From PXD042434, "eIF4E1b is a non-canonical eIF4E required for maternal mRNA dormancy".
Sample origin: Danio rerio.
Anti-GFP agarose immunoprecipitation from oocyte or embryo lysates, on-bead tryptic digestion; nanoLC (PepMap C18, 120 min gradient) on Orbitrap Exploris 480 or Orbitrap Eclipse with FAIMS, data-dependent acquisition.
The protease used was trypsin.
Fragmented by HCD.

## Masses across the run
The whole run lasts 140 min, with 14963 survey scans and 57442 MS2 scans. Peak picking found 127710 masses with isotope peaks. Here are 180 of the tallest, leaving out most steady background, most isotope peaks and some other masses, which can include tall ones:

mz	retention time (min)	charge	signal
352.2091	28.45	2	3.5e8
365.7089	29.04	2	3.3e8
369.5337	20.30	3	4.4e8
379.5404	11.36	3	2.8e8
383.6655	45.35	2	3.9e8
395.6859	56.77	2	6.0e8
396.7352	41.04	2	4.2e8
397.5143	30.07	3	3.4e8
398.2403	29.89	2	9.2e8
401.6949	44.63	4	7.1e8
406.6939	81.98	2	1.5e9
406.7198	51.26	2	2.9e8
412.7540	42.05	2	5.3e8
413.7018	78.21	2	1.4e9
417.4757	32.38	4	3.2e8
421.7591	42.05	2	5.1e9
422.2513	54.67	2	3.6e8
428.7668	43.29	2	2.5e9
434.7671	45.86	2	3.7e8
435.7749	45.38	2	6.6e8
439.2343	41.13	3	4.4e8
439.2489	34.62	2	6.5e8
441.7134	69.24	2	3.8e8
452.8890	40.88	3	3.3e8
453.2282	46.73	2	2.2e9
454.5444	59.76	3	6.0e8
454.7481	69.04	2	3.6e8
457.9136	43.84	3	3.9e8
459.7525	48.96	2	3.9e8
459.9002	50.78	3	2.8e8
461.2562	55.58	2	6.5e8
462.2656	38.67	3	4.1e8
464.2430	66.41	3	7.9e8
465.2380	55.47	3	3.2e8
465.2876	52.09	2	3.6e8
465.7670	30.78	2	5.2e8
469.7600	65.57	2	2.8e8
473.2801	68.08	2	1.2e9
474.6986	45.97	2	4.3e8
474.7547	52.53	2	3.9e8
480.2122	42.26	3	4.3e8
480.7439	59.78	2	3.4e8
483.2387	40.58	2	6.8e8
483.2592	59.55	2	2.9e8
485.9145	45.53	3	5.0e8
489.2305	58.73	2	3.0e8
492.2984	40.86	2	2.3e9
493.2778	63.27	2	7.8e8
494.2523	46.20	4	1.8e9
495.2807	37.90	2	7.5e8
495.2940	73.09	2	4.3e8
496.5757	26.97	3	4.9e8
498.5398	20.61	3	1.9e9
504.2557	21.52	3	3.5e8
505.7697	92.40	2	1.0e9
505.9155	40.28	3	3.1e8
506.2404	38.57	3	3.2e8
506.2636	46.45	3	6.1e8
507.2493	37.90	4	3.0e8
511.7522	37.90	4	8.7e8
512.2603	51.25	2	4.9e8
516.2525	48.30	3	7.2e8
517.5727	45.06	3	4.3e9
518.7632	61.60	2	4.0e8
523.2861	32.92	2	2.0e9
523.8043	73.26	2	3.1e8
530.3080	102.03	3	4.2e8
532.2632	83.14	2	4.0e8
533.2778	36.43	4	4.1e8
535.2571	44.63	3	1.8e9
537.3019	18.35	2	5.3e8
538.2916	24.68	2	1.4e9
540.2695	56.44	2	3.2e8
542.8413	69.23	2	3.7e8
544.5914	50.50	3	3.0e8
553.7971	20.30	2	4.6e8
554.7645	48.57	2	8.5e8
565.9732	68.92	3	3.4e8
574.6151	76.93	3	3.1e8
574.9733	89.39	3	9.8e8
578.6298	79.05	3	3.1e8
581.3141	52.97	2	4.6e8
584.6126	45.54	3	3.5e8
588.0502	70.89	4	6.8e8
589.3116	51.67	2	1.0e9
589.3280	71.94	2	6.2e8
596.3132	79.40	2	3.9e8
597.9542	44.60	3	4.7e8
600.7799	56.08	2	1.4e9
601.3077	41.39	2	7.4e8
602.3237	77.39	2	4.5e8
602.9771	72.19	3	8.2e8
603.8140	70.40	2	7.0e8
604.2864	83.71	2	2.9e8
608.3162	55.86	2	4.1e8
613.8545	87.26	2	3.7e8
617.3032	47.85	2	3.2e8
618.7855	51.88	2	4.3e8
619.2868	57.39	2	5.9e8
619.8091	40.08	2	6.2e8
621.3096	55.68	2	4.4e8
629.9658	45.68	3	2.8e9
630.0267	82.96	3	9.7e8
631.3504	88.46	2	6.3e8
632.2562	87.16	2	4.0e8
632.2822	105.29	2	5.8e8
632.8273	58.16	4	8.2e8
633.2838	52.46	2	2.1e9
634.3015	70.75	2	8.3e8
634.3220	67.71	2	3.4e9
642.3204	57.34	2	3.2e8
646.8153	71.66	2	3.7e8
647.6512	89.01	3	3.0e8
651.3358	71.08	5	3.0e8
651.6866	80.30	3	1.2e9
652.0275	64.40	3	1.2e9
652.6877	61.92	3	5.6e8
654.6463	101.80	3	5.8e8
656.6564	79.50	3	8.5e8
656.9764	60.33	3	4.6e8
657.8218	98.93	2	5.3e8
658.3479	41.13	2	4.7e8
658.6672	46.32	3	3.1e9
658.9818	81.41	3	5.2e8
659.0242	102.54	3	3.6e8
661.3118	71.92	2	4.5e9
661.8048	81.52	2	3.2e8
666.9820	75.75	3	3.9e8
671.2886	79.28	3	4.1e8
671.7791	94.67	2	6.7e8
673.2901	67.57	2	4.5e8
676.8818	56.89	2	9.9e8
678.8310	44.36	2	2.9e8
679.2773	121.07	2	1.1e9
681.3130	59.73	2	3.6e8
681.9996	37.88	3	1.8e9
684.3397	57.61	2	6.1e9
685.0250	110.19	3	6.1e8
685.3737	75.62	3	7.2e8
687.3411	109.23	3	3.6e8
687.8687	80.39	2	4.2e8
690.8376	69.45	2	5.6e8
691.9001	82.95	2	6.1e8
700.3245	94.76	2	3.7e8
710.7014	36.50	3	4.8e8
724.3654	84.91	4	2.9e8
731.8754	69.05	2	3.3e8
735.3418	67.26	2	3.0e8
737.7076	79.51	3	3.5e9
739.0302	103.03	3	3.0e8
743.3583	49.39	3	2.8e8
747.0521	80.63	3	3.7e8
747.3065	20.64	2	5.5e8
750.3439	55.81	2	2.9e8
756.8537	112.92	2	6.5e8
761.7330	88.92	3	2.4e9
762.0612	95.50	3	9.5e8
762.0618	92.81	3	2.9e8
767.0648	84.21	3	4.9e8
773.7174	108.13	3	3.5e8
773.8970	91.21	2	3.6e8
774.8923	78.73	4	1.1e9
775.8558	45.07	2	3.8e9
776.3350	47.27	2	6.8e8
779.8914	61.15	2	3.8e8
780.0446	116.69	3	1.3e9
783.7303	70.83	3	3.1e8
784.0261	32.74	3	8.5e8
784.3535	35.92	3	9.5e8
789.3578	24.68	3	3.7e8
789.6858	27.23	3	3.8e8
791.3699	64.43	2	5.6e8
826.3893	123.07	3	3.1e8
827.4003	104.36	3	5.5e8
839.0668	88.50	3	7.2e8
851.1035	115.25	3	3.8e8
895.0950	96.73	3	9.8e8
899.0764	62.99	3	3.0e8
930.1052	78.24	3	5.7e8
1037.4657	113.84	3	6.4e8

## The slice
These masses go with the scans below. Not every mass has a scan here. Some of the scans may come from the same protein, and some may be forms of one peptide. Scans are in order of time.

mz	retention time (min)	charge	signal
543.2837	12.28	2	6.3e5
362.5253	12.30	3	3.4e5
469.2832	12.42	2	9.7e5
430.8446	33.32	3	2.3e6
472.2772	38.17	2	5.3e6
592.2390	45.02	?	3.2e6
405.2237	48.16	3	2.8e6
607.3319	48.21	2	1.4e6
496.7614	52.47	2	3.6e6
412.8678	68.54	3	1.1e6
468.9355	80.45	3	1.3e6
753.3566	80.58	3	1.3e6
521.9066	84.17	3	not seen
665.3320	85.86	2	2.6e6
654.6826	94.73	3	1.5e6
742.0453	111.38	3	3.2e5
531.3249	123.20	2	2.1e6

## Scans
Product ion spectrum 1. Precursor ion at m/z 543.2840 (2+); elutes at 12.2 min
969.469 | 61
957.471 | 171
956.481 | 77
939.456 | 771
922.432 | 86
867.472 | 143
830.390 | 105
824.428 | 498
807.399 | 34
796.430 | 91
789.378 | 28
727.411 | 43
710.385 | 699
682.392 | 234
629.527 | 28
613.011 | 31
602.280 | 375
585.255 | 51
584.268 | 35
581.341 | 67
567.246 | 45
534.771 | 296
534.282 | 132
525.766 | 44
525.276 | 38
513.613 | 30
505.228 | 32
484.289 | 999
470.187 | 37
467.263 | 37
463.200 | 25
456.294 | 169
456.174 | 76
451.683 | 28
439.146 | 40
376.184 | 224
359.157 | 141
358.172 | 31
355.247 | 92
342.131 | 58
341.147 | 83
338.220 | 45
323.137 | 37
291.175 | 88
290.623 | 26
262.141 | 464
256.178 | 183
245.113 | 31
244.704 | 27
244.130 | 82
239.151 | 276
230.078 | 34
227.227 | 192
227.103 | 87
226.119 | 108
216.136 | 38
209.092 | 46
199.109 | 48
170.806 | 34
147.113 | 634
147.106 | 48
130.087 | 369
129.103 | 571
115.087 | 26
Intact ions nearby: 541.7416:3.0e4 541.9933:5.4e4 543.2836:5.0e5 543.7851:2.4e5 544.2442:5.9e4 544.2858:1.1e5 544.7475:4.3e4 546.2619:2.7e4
Sequence: VRVEPENDK (prob. 99%)
Protein: KH domain containing RNA-binding protein FMR1 (fmr1, Q9DF20)
Matched peaks:
mz,ion
147.113,y1
262.141,y2
376.184,y3
505.228,y4
602.280,y5
830.390,y7
256.178,b2
355.247,b3
484.289,b4
581.341,b5
291.175,b5^2+
710.385,b6
824.428,b7
939.456,b8
129.103,y1-H2O
130.087,y1-NH3
244.130,y2-H2O
245.113,y2-NH3
358.172,y3-H2O
359.157,y3-NH3
584.268,y5-H2O
585.255,y5-NH3
969.469,y8-NH3
239.151,b2-NH3
338.220,b3-NH3
467.263,b4-NH3
807.399,b7-NH3
922.432,b8-NH3
456.294,a4
682.392,a6
796.430,a7
534.282,p-H2O^2+
534.771,p-NH3^2+
199.109,internal-EP-CO
209.092,internal-EP-H2O
227.103,internal-EP
230.078,internal-ND
323.137,internal-PEN-H2O
341.147,internal-PEN
456.174,internal-PEND
470.187,internal-EPEN

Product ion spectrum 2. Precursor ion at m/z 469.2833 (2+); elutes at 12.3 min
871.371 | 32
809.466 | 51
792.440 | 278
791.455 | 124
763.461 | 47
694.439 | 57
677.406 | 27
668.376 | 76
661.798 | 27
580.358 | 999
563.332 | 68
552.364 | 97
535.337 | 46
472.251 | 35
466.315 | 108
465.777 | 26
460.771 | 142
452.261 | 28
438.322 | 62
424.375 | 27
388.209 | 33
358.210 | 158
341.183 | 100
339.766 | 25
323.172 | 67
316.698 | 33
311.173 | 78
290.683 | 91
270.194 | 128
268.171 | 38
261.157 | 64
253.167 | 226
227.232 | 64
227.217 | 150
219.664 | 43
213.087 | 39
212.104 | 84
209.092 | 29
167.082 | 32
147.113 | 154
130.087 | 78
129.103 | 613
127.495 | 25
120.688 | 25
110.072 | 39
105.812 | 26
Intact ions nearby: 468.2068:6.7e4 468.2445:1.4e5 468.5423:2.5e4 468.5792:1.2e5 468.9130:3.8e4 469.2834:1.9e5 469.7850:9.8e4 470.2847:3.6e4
Sequence: LRPVNPNK (prob. 99%)
Protein: KH domain containing RNA-binding protein FMR1 (fmr1, Q9DF20)
Matched peaks:
mz,ion
147.113,y1
261.157,y2
358.210,y3
472.251,y4
668.376,y6
270.194,b2
466.315,b4
580.358,b5
290.683,b5^2+
677.406,b6
791.455,b7
129.103,y1-H2O
130.087,y1-NH3
341.183,y3-NH3
253.167,b2-NH3
563.332,b5-NH3
438.322,a4
552.364,a5
763.461,a7
460.771,p-NH3^2+
212.104,internal-NP
311.173,internal-PVN

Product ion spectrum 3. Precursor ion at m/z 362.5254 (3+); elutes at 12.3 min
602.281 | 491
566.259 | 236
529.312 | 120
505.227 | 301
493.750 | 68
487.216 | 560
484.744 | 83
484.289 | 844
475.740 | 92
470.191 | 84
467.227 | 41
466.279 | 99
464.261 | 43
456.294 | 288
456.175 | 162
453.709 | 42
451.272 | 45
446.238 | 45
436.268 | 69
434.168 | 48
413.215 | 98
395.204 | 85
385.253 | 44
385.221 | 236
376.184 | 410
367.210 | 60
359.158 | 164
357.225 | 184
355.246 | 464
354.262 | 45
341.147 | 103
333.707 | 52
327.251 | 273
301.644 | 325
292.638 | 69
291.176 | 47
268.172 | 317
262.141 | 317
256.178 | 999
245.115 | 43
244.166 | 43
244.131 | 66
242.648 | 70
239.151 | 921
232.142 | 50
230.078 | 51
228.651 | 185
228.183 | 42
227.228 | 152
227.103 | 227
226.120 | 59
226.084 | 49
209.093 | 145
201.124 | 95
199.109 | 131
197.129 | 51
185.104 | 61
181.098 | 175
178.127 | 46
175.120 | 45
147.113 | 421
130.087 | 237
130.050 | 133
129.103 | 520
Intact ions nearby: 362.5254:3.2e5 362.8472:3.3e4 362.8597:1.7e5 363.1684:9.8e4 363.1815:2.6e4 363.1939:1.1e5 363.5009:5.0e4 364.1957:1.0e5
Same neutral mass as scan 1, in a different charge state and at about the same time. The peaks in common include that scan's b3, b4, b5^2+, y1, y2, y3, y4 and y5.
Sequence: VRVEPENDK (prob. 99%)
Protein: KH domain containing RNA-binding protein FMR1 (fmr1, Q9DF20)
Matched peaks:
mz,ion
147.113,y1
262.141,y2
376.184,y3
505.227,y4
602.281,y5
301.644,y5^2+
493.750,y8^2+
256.178,b2
355.246,b3
178.127,b3^2+
484.289,b4
242.648,b4^2+
291.176,b5^2+
129.103,y1-H2O
130.087,y1-NH3
244.131,y2-H2O
245.115,y2-NH3
359.158,y3-NH3
487.216,y4-H2O
292.638,y5-H2O^2+
484.744,y8-H2O^2+
239.151,b2-NH3
466.279,b4-H2O
228.183,a2
327.251,a3
456.294,a4
199.109,internal-EP-CO
209.093,internal-EP-H2O
227.103,internal-EP
230.078,internal-ND
341.147,internal-PEN
367.210,internal-RVE-H2O
385.221,internal-RVE
456.175,internal-PEND
470.191,internal-EPEN

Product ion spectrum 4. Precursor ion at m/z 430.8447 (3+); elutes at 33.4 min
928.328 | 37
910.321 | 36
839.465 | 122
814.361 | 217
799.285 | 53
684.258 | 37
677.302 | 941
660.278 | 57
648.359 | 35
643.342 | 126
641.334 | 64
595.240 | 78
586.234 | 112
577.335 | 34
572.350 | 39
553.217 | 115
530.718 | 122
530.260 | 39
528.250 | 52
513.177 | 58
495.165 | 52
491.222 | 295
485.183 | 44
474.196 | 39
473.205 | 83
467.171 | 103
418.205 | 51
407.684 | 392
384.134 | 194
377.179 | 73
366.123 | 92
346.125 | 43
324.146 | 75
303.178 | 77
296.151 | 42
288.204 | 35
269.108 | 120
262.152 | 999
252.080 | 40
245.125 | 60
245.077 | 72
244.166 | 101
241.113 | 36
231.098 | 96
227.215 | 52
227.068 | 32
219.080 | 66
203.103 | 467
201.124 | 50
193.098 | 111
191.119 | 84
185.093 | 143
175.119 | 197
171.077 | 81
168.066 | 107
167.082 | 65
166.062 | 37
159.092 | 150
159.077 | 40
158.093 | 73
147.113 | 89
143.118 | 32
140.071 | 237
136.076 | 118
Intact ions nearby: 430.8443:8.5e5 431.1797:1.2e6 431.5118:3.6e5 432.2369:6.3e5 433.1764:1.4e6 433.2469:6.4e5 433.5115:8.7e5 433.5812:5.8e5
Sequence: TEDMHWNDSR (prob. 99%)
Protein: KH domain containing RNA-binding protein FMR1 (fmr1, Q9DF20)
Matched peaks:
mz,ion
175.119,y1
262.152,y2
377.179,y3
491.222,y4
677.302,y5
814.361,y6
407.684,y6^2+
473.205,y7^2+
530.718,y8^2+
595.240,y9^2+
231.098,b2
346.125,b3
158.093,y1-NH3
245.125,y2-NH3
474.196,y4-NH3
660.278,y5-NH3
586.234,y9-H2O^2+
203.103,a2
227.068,internal-ED-H2O
241.113,internal-MH-CO
245.077,internal-ED
269.108,internal-MH
296.151,internal-HW-CO
324.146,internal-HW
384.134,internal-DMH
513.177,internal-EDMH
553.217,internal-HWND
159.092,imm. W

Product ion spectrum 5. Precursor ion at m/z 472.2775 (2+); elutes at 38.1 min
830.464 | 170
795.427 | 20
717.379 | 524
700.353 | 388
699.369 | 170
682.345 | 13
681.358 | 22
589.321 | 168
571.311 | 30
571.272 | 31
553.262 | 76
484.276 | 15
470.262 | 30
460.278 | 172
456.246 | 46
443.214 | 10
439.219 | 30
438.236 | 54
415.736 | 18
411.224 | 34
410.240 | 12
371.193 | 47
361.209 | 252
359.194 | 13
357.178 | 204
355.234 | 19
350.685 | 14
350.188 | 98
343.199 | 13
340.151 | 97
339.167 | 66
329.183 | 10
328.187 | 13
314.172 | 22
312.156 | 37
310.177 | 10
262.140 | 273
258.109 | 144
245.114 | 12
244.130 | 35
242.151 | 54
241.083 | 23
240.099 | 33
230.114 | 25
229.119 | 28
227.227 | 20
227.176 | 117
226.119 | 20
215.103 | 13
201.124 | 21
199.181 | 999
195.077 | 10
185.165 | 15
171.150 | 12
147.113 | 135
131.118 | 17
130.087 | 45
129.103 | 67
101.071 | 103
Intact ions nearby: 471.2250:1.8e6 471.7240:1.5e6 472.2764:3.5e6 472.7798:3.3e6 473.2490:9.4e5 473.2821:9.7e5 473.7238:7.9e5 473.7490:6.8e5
Sequence: LIQEVVDK (prob. 99%)
Protein: KH domain containing RNA-binding protein FMR1 (fmr1, Q9DF20)
Matched peaks:
mz,ion
147.113,y1
262.140,y2
361.209,y3
460.278,y4
589.321,y5
717.379,y6
359.194,y6^2+
830.464,y7
415.736,y7^2+
227.176,b2
355.234,b3
484.276,b4
129.103,y1-H2O
130.087,y1-NH3
244.130,y2-H2O
245.114,y2-NH3
343.199,y3-H2O
571.311,y5-H2O
699.369,y6-H2O
700.353,y6-NH3
350.188,y6-H2O^2+
199.181,a2
201.124,internal-EV-CO
215.103,internal-VD
229.119,internal-EV
230.114,internal-QE-CO
240.099,internal-QE-H2O
242.151,internal-IQ
258.109,internal-QE
310.177,internal-EVV-H2O
314.172,internal-VVD
328.187,internal-EVV
339.167,internal-QEV-H2O
357.178,internal-QEV
371.193,internal-IQE
443.214,internal-EVVD
456.246,internal-QEVV
470.262,internal-IQEV
101.071,imm. Q

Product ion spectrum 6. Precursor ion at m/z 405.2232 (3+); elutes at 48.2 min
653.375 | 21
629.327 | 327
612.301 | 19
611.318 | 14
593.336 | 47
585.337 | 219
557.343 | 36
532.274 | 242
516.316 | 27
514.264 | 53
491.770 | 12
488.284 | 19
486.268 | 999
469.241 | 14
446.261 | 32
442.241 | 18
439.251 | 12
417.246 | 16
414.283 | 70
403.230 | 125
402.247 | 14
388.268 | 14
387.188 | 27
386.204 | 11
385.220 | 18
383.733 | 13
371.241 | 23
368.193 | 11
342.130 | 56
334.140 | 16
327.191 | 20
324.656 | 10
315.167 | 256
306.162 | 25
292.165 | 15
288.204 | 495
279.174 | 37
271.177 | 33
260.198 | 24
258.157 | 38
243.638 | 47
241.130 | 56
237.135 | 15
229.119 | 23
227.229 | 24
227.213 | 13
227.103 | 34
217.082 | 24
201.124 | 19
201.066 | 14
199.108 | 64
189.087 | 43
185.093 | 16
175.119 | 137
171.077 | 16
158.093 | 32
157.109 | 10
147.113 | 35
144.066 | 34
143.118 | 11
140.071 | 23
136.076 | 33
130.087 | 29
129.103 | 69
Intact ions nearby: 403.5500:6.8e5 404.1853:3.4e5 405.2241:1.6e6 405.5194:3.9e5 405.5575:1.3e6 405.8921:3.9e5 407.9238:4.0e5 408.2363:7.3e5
Sequence: TRLDVPEDLR (prob. 99%)
Protein: KH domain containing RNA-binding protein FMR1 (fmr1, Q9DF20)
Matched peaks:
mz,ion
175.119,y1
288.204,y2
403.230,y3
532.274,y4
629.327,y5
315.167,y5^2+
258.157,b2
371.241,b3
486.268,b4
243.638,b4^2+
585.337,b5
157.109,y1-H2O
158.093,y1-NH3
271.177,y2-NH3
385.220,y3-H2O
386.204,y3-NH3
514.264,y4-H2O
611.318,y5-H2O
612.301,y5-NH3
306.162,y5-H2O^2+
241.130,b2-NH3
469.241,b4-NH3
557.343,a5
199.108,internal-PE-CO
201.124,internal-LD-CO
227.103,internal-PE
229.119,internal-LD
342.130,internal-PED

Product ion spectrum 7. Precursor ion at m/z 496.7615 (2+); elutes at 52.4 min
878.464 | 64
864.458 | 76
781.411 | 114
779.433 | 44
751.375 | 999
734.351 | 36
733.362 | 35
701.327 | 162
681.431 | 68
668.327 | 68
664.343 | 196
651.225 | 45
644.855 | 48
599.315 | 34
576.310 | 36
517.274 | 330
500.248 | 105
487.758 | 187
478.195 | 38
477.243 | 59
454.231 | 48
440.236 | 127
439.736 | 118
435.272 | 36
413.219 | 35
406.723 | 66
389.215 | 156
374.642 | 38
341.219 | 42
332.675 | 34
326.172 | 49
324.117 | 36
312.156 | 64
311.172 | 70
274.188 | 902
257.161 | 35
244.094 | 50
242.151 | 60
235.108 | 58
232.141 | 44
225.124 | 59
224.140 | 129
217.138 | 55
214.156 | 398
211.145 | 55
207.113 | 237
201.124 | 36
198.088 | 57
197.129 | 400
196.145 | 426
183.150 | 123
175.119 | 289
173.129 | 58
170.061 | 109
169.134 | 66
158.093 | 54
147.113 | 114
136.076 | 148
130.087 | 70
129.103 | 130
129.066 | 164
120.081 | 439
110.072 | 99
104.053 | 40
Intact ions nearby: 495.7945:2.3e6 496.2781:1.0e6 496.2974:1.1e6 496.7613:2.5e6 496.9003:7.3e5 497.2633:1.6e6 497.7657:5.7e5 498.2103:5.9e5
Sequence: QISFQDVR (prob. 99%)
Protein: KH domain containing RNA-binding protein FMR1 (fmr1, Q9DF20)
Matched peaks:
mz,ion
175.119,y1
274.188,y2
389.215,y3
517.274,y4
664.343,y5
332.675,y5^2+
751.375,y6
864.458,y7
242.151,b2
158.093,y1-NH3
257.161,y2-NH3
500.248,y4-NH3
733.362,y6-H2O
734.351,y6-NH3
224.140,b2-H2O
225.124,b2-NH3
311.172,b3-H2O
312.156,b3-NH3
701.327,b6-H2O
214.156,a2
487.758,p-H2O^2+
173.129,internal-IS-CO
201.124,internal-IS
207.113,internal-SF-CO
235.108,internal-SF
244.094,internal-QD
478.195,internal-SFQD
120.081,imm. F

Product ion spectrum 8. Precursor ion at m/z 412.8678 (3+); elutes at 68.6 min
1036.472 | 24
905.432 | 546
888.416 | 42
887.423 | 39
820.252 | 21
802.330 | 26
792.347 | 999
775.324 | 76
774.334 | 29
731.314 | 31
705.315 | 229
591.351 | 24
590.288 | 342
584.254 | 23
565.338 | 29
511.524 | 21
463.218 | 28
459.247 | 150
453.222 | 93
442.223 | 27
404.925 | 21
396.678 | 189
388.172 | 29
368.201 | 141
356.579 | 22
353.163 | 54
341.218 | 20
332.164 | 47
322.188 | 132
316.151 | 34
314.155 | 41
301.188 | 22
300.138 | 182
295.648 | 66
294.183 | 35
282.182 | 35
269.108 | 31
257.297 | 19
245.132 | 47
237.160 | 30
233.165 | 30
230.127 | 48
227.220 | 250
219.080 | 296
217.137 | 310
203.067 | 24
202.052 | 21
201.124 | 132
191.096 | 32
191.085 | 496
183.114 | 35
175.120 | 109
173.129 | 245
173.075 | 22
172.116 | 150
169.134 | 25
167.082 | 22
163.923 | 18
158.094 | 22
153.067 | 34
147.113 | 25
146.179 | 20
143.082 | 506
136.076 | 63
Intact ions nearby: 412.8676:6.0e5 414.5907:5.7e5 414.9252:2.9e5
Sequence: ISMLSDMHFR (prob. 99%)
Protein: KH domain containing RNA-binding protein FMR1 (fmr1, Q9DF20)
Matched peaks:
mz,ion
175.120,y1
322.188,y2
459.247,y3
230.127,y3^2+
590.288,y4
295.648,y4^2+
705.315,y5
353.163,y5^2+
792.347,y6
396.678,y6^2+
905.432,y7
453.222,y7^2+
1036.472,y8
201.124,b2
332.164,b3
158.094,y1-NH3
442.223,y3-NH3
774.334,y6-H2O
775.324,y6-NH3
887.423,y7-H2O
183.114,b2-H2O
314.155,b3-H2O
173.129,a2
191.085,internal-SM-CO
203.067,internal-SD
217.137,internal-ML-CO
219.080,internal-SM
245.132,internal-ML
269.108,internal-MH
316.151,internal-LSD

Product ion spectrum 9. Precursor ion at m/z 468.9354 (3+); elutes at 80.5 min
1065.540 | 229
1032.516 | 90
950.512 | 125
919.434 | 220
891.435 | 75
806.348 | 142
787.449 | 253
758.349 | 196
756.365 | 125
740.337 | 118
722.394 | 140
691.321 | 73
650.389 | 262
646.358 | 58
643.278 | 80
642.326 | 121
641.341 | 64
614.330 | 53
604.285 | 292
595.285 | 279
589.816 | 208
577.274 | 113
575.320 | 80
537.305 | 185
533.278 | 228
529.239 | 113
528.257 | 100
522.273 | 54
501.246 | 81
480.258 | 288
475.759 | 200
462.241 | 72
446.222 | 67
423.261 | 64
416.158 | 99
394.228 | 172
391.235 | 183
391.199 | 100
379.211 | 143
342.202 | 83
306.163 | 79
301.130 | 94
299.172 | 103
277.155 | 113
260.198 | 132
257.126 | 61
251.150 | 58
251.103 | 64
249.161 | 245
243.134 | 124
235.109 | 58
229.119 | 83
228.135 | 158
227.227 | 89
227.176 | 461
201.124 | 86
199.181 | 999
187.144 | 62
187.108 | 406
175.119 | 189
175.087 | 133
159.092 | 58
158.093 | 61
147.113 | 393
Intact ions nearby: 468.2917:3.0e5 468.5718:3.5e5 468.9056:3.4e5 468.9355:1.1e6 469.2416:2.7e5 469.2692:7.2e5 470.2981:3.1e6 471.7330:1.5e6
Sequence: ILLDYHLNYLK (prob. 99%)
Protein: KH domain containing RNA-binding protein FMR1 (fmr1, Q9DF20)
Matched peaks:
mz,ion
147.113,y1
260.198,y2
423.261,y3
537.305,y4
650.389,y5
787.449,y6
394.228,y6^2+
950.512,y7
475.759,y7^2+
1065.540,y8
533.278,y8^2+
589.816,y9^2+
646.358,y10^2+
227.176,b2
199.181,a2
342.202,internal-LLD
391.199,internal-LNY
416.158,internal-DYH
528.257,internal-YHLN
529.239,internal-LDYH
Apparently also in the isolation window: YILNAAYDTGFR [z=3] - y1 175.119, b2 277.155, y3 379.211, y4 480.258, b5 575.320, y5 595.285, y6 758.349

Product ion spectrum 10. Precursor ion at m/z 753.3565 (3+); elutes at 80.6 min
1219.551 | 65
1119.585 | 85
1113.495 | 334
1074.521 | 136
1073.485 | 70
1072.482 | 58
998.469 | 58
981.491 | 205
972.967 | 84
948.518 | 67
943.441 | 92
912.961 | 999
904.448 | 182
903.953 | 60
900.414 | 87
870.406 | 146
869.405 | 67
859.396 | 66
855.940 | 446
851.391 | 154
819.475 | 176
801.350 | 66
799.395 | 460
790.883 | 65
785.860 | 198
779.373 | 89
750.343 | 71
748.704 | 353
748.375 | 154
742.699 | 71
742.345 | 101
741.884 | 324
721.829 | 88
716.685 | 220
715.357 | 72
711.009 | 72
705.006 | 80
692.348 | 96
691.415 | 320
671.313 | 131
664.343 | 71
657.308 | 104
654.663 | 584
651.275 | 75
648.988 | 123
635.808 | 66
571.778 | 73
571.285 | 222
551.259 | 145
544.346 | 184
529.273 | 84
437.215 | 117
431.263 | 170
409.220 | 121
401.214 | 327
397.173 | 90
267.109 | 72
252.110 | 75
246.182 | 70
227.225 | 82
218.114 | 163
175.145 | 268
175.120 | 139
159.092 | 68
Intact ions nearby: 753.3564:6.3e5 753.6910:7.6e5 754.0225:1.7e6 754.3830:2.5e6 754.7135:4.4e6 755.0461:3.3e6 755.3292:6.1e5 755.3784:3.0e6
Sequence: DVHESTVTVAFENNWQPER (prob. 90%)
Protein: KH domain containing RNA-binding protein FMR1 (fmr1, Q9DF20)
Matched peaks:
mz,ion
175.120,y1
401.214,y3
529.273,y4
715.357,y5
943.441,y7
1072.482,y8
1219.551,y9
869.405,b8
651.275,b6-H2O
750.343,b7-H2O
851.391,b8-H2O
159.092,imm. W
1073.485,y8 13C

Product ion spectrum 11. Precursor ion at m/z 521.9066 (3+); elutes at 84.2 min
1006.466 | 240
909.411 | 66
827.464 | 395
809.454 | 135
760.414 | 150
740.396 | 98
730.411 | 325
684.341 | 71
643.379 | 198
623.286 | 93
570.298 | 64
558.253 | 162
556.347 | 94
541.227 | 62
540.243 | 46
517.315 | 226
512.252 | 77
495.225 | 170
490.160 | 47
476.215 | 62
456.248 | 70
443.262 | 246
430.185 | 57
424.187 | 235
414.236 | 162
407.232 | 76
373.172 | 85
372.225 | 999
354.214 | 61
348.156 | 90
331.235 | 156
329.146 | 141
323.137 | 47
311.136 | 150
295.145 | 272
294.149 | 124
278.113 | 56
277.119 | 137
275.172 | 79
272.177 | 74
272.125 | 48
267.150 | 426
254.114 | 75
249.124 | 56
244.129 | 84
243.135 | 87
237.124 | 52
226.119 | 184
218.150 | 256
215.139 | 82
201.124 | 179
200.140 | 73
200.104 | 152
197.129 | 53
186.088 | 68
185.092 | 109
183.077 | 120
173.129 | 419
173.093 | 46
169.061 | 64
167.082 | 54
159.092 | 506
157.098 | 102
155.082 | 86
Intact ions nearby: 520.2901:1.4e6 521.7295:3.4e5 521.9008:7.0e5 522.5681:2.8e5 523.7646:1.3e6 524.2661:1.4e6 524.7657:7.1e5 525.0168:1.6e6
Sequence: ANDKEPC[+45.9877]GWWLAK (prob. 90%)
Protein: KH domain containing RNA-binding protein FMR1 (fmr1, Q9DF20)
Matched peaks:
mz,ion
218.150,y2
331.235,y3
517.315,y4
760.414,y6
909.411,y7
1006.466,y8
186.088,b2
558.253,b5
200.140,y2-H2O
201.124,y2-NH3
495.225,y8-NH3^2+
169.061,b2-NH3
540.243,b5-H2O
541.227,b5-NH3
373.172,internal-DKE
430.185,internal-GWW
490.160,internal-PC[+45.9877]GW
159.092,imm. W
Apparently also in the isolation window: FFEAQLPSSLAPGAK [z=3] - y3 275.172, b2 295.145, y4 372.225, b3 424.187, y5 443.262, y6 556.347, b5 623.286, y7 643.379, y8 730.411, y9 827.464

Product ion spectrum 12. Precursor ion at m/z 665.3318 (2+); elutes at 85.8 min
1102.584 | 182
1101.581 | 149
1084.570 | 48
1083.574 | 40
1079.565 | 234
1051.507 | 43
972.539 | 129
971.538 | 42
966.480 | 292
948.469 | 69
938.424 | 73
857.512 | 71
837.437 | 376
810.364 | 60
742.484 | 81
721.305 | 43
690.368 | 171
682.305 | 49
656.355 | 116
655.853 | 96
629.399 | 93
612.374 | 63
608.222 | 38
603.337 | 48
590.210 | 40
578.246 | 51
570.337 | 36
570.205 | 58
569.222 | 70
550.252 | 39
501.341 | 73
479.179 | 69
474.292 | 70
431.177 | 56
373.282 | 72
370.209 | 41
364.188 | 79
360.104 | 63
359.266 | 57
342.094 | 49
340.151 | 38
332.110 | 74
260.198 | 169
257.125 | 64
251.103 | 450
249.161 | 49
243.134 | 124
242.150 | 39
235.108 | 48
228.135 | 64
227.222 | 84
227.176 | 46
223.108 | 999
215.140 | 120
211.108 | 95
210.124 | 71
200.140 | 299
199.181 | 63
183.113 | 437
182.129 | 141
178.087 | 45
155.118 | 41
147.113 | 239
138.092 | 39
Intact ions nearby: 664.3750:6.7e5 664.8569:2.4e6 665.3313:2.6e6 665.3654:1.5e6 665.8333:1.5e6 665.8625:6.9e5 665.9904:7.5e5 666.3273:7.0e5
Sequence: SYLEFSEDVIK (prob. 99%)
Protein: KH domain containing RNA-binding protein FMR1 (fmr1, Q9DF20)
Matched peaks:
mz,ion
147.113,y1
260.198,y2
359.266,y3
474.292,y4
603.337,y5
690.368,y6
837.437,y7
966.480,y8
1079.565,y9
251.103,b2
364.188,b3
948.469,y8-H2O
223.108,a2
215.140,internal-LE-CO
235.108,internal-FS
243.134,internal-LE
332.110,internal-SED
431.177,internal-SEDV
479.179,internal-FSED
Apparently also in the isolation window: QVEDDIQQLLK [z=2] - b2 228.135, y3 373.282, y4 501.341, y5 629.399, y6 742.484, y7 857.512, y8 972.539, y9 1101.581

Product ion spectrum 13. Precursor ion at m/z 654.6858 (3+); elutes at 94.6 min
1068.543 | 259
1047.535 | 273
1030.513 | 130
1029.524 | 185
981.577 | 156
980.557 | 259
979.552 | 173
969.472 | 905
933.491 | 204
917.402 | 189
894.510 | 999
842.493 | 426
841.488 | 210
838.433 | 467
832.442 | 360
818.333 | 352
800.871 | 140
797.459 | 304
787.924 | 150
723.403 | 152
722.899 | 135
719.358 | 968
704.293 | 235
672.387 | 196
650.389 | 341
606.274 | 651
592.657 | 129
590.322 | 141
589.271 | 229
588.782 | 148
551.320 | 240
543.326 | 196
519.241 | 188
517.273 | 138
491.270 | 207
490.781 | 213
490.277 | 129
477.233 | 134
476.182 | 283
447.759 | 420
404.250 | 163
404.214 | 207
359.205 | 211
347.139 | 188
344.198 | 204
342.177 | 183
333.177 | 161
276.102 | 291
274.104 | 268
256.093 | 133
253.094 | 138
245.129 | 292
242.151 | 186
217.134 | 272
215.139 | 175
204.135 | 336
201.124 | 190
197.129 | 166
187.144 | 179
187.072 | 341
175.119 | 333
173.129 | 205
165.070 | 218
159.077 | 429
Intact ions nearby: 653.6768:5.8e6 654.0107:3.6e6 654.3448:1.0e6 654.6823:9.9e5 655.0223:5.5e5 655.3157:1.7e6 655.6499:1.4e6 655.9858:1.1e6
Sequence: KPSPLEEGMVPFVFVGTK (prob. 90%)
Protein: KH domain containing RNA-binding protein FMR1 (fmr1, Q9DF20)
Matched peaks:
mz,ion
404.250,y4
551.320,y5
650.389,y6
797.459,y7
894.510,y8
447.759,y8^2+
838.433,b8
969.472,b9
1068.543,b10
344.198,internal-VPF
491.270,internal-PFVF
Apparently also in the isolation window: M[Oxidation]QAELDNVNTLLSDAEGK [z=3] - y2 204.135, b2 276.102, y3 333.177, b3 347.139, y4 404.214, b4 476.182, y5 519.241, b5 589.271, y6 606.274, b6 704.293, y7 719.358, b7 818.333, y8 832.442, b8 917.402, y9 933.491, y10 1047.535

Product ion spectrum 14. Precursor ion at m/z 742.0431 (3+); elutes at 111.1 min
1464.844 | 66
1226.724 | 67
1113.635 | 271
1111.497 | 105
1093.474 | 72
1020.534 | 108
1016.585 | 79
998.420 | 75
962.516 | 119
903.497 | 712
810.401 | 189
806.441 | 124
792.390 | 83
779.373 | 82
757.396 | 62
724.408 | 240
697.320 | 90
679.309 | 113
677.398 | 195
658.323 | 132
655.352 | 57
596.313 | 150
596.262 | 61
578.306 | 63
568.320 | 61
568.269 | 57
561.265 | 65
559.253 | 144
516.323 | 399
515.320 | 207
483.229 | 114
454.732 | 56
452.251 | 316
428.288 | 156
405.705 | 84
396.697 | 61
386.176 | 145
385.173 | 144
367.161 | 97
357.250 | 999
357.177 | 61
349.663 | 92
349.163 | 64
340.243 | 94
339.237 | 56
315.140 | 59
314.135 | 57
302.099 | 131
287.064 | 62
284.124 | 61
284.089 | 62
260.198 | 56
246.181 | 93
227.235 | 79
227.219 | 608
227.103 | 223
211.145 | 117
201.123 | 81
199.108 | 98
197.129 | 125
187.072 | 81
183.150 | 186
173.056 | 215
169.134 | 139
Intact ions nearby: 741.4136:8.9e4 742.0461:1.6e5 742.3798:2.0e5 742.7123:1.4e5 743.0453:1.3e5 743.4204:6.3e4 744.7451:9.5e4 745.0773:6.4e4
Sequence: DGEPVIC[+45.9877]HTLPLPEGFQVVK (prob. 90%)
Protein: Transcriptional repressor CTCF isoform X1 (ctcf, A0AC58HT24)
Matched peaks:
mz,ion
246.181,y2
677.398,y6
806.441,y7
903.497,y8
452.251,y8^2+
1016.585,y9
1113.635,y10
1226.724,y11
1464.844,y13
173.056,b2
302.099,b3
998.420,b9
1111.497,b10
724.408,y13-NH3^2+
284.089,b3-H2O
1093.474,b10-H2O
284.124,internal-GEP
559.253,internal-PEGFQ
658.323,internal-PEGFQV
697.320,internal-PVIC[+45.9877]HT

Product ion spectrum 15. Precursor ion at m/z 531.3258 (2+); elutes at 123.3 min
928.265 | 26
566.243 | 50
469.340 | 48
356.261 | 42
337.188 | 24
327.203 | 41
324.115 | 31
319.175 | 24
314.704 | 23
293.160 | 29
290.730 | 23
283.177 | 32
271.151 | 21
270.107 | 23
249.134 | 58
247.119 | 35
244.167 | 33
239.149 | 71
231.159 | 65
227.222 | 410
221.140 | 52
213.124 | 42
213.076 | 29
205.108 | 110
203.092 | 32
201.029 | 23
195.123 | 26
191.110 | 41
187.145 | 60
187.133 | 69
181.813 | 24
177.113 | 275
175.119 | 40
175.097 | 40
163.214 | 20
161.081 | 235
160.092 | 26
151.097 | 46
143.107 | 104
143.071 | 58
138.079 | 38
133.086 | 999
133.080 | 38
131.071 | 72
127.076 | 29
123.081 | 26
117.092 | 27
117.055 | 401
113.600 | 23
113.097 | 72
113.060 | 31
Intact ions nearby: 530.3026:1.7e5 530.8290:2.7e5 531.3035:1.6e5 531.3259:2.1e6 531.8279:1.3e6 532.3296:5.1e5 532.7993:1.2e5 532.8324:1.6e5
Sequence: not identified

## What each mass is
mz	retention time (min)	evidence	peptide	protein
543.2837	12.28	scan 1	VRVEPENDK	fmr1
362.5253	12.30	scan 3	VRVEPENDK	fmr1
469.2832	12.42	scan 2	LRPVNPNK	fmr1
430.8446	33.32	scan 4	TEDMHWNDSR	fmr1
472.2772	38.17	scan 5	LIQEVVDK	fmr1
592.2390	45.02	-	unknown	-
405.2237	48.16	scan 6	TRLDVPEDLR	fmr1
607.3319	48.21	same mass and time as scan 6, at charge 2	TRLDVPEDLR	fmr1
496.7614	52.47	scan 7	QISFQDVR	fmr1
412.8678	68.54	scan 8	ISMLSDMHFR	fmr1
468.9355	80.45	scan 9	ILLDYHLNYLK	fmr1
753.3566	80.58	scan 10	DVHESTVTVAFENNWQPER	fmr1
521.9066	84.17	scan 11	ANDKEPC[+45.9877]GWWLAK	fmr1
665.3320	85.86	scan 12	SYLEFSEDVIK	fmr1
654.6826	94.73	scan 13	KPSPLEEGMVPFVFVGTK	fmr1
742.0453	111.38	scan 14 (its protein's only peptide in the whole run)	DGEPVIC[+45.9877]HTLPLPEGFQVVK	ctcf (rests on one peptide)
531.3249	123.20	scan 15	unknown	-

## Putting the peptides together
- Scans 1, 2, 3, 4, 5, 6, 7, 8, 9, 10, 11, 12 and 13: 12 peptides of KH domain containing RNA-binding protein FMR1 (fmr1, Q9DF20). These scans cover residues 22-48, 71-83, 112-119, 129-138, 181-190, 277-287, 303-310, 316-342, 350-360 and 488-497 of its 569 residues.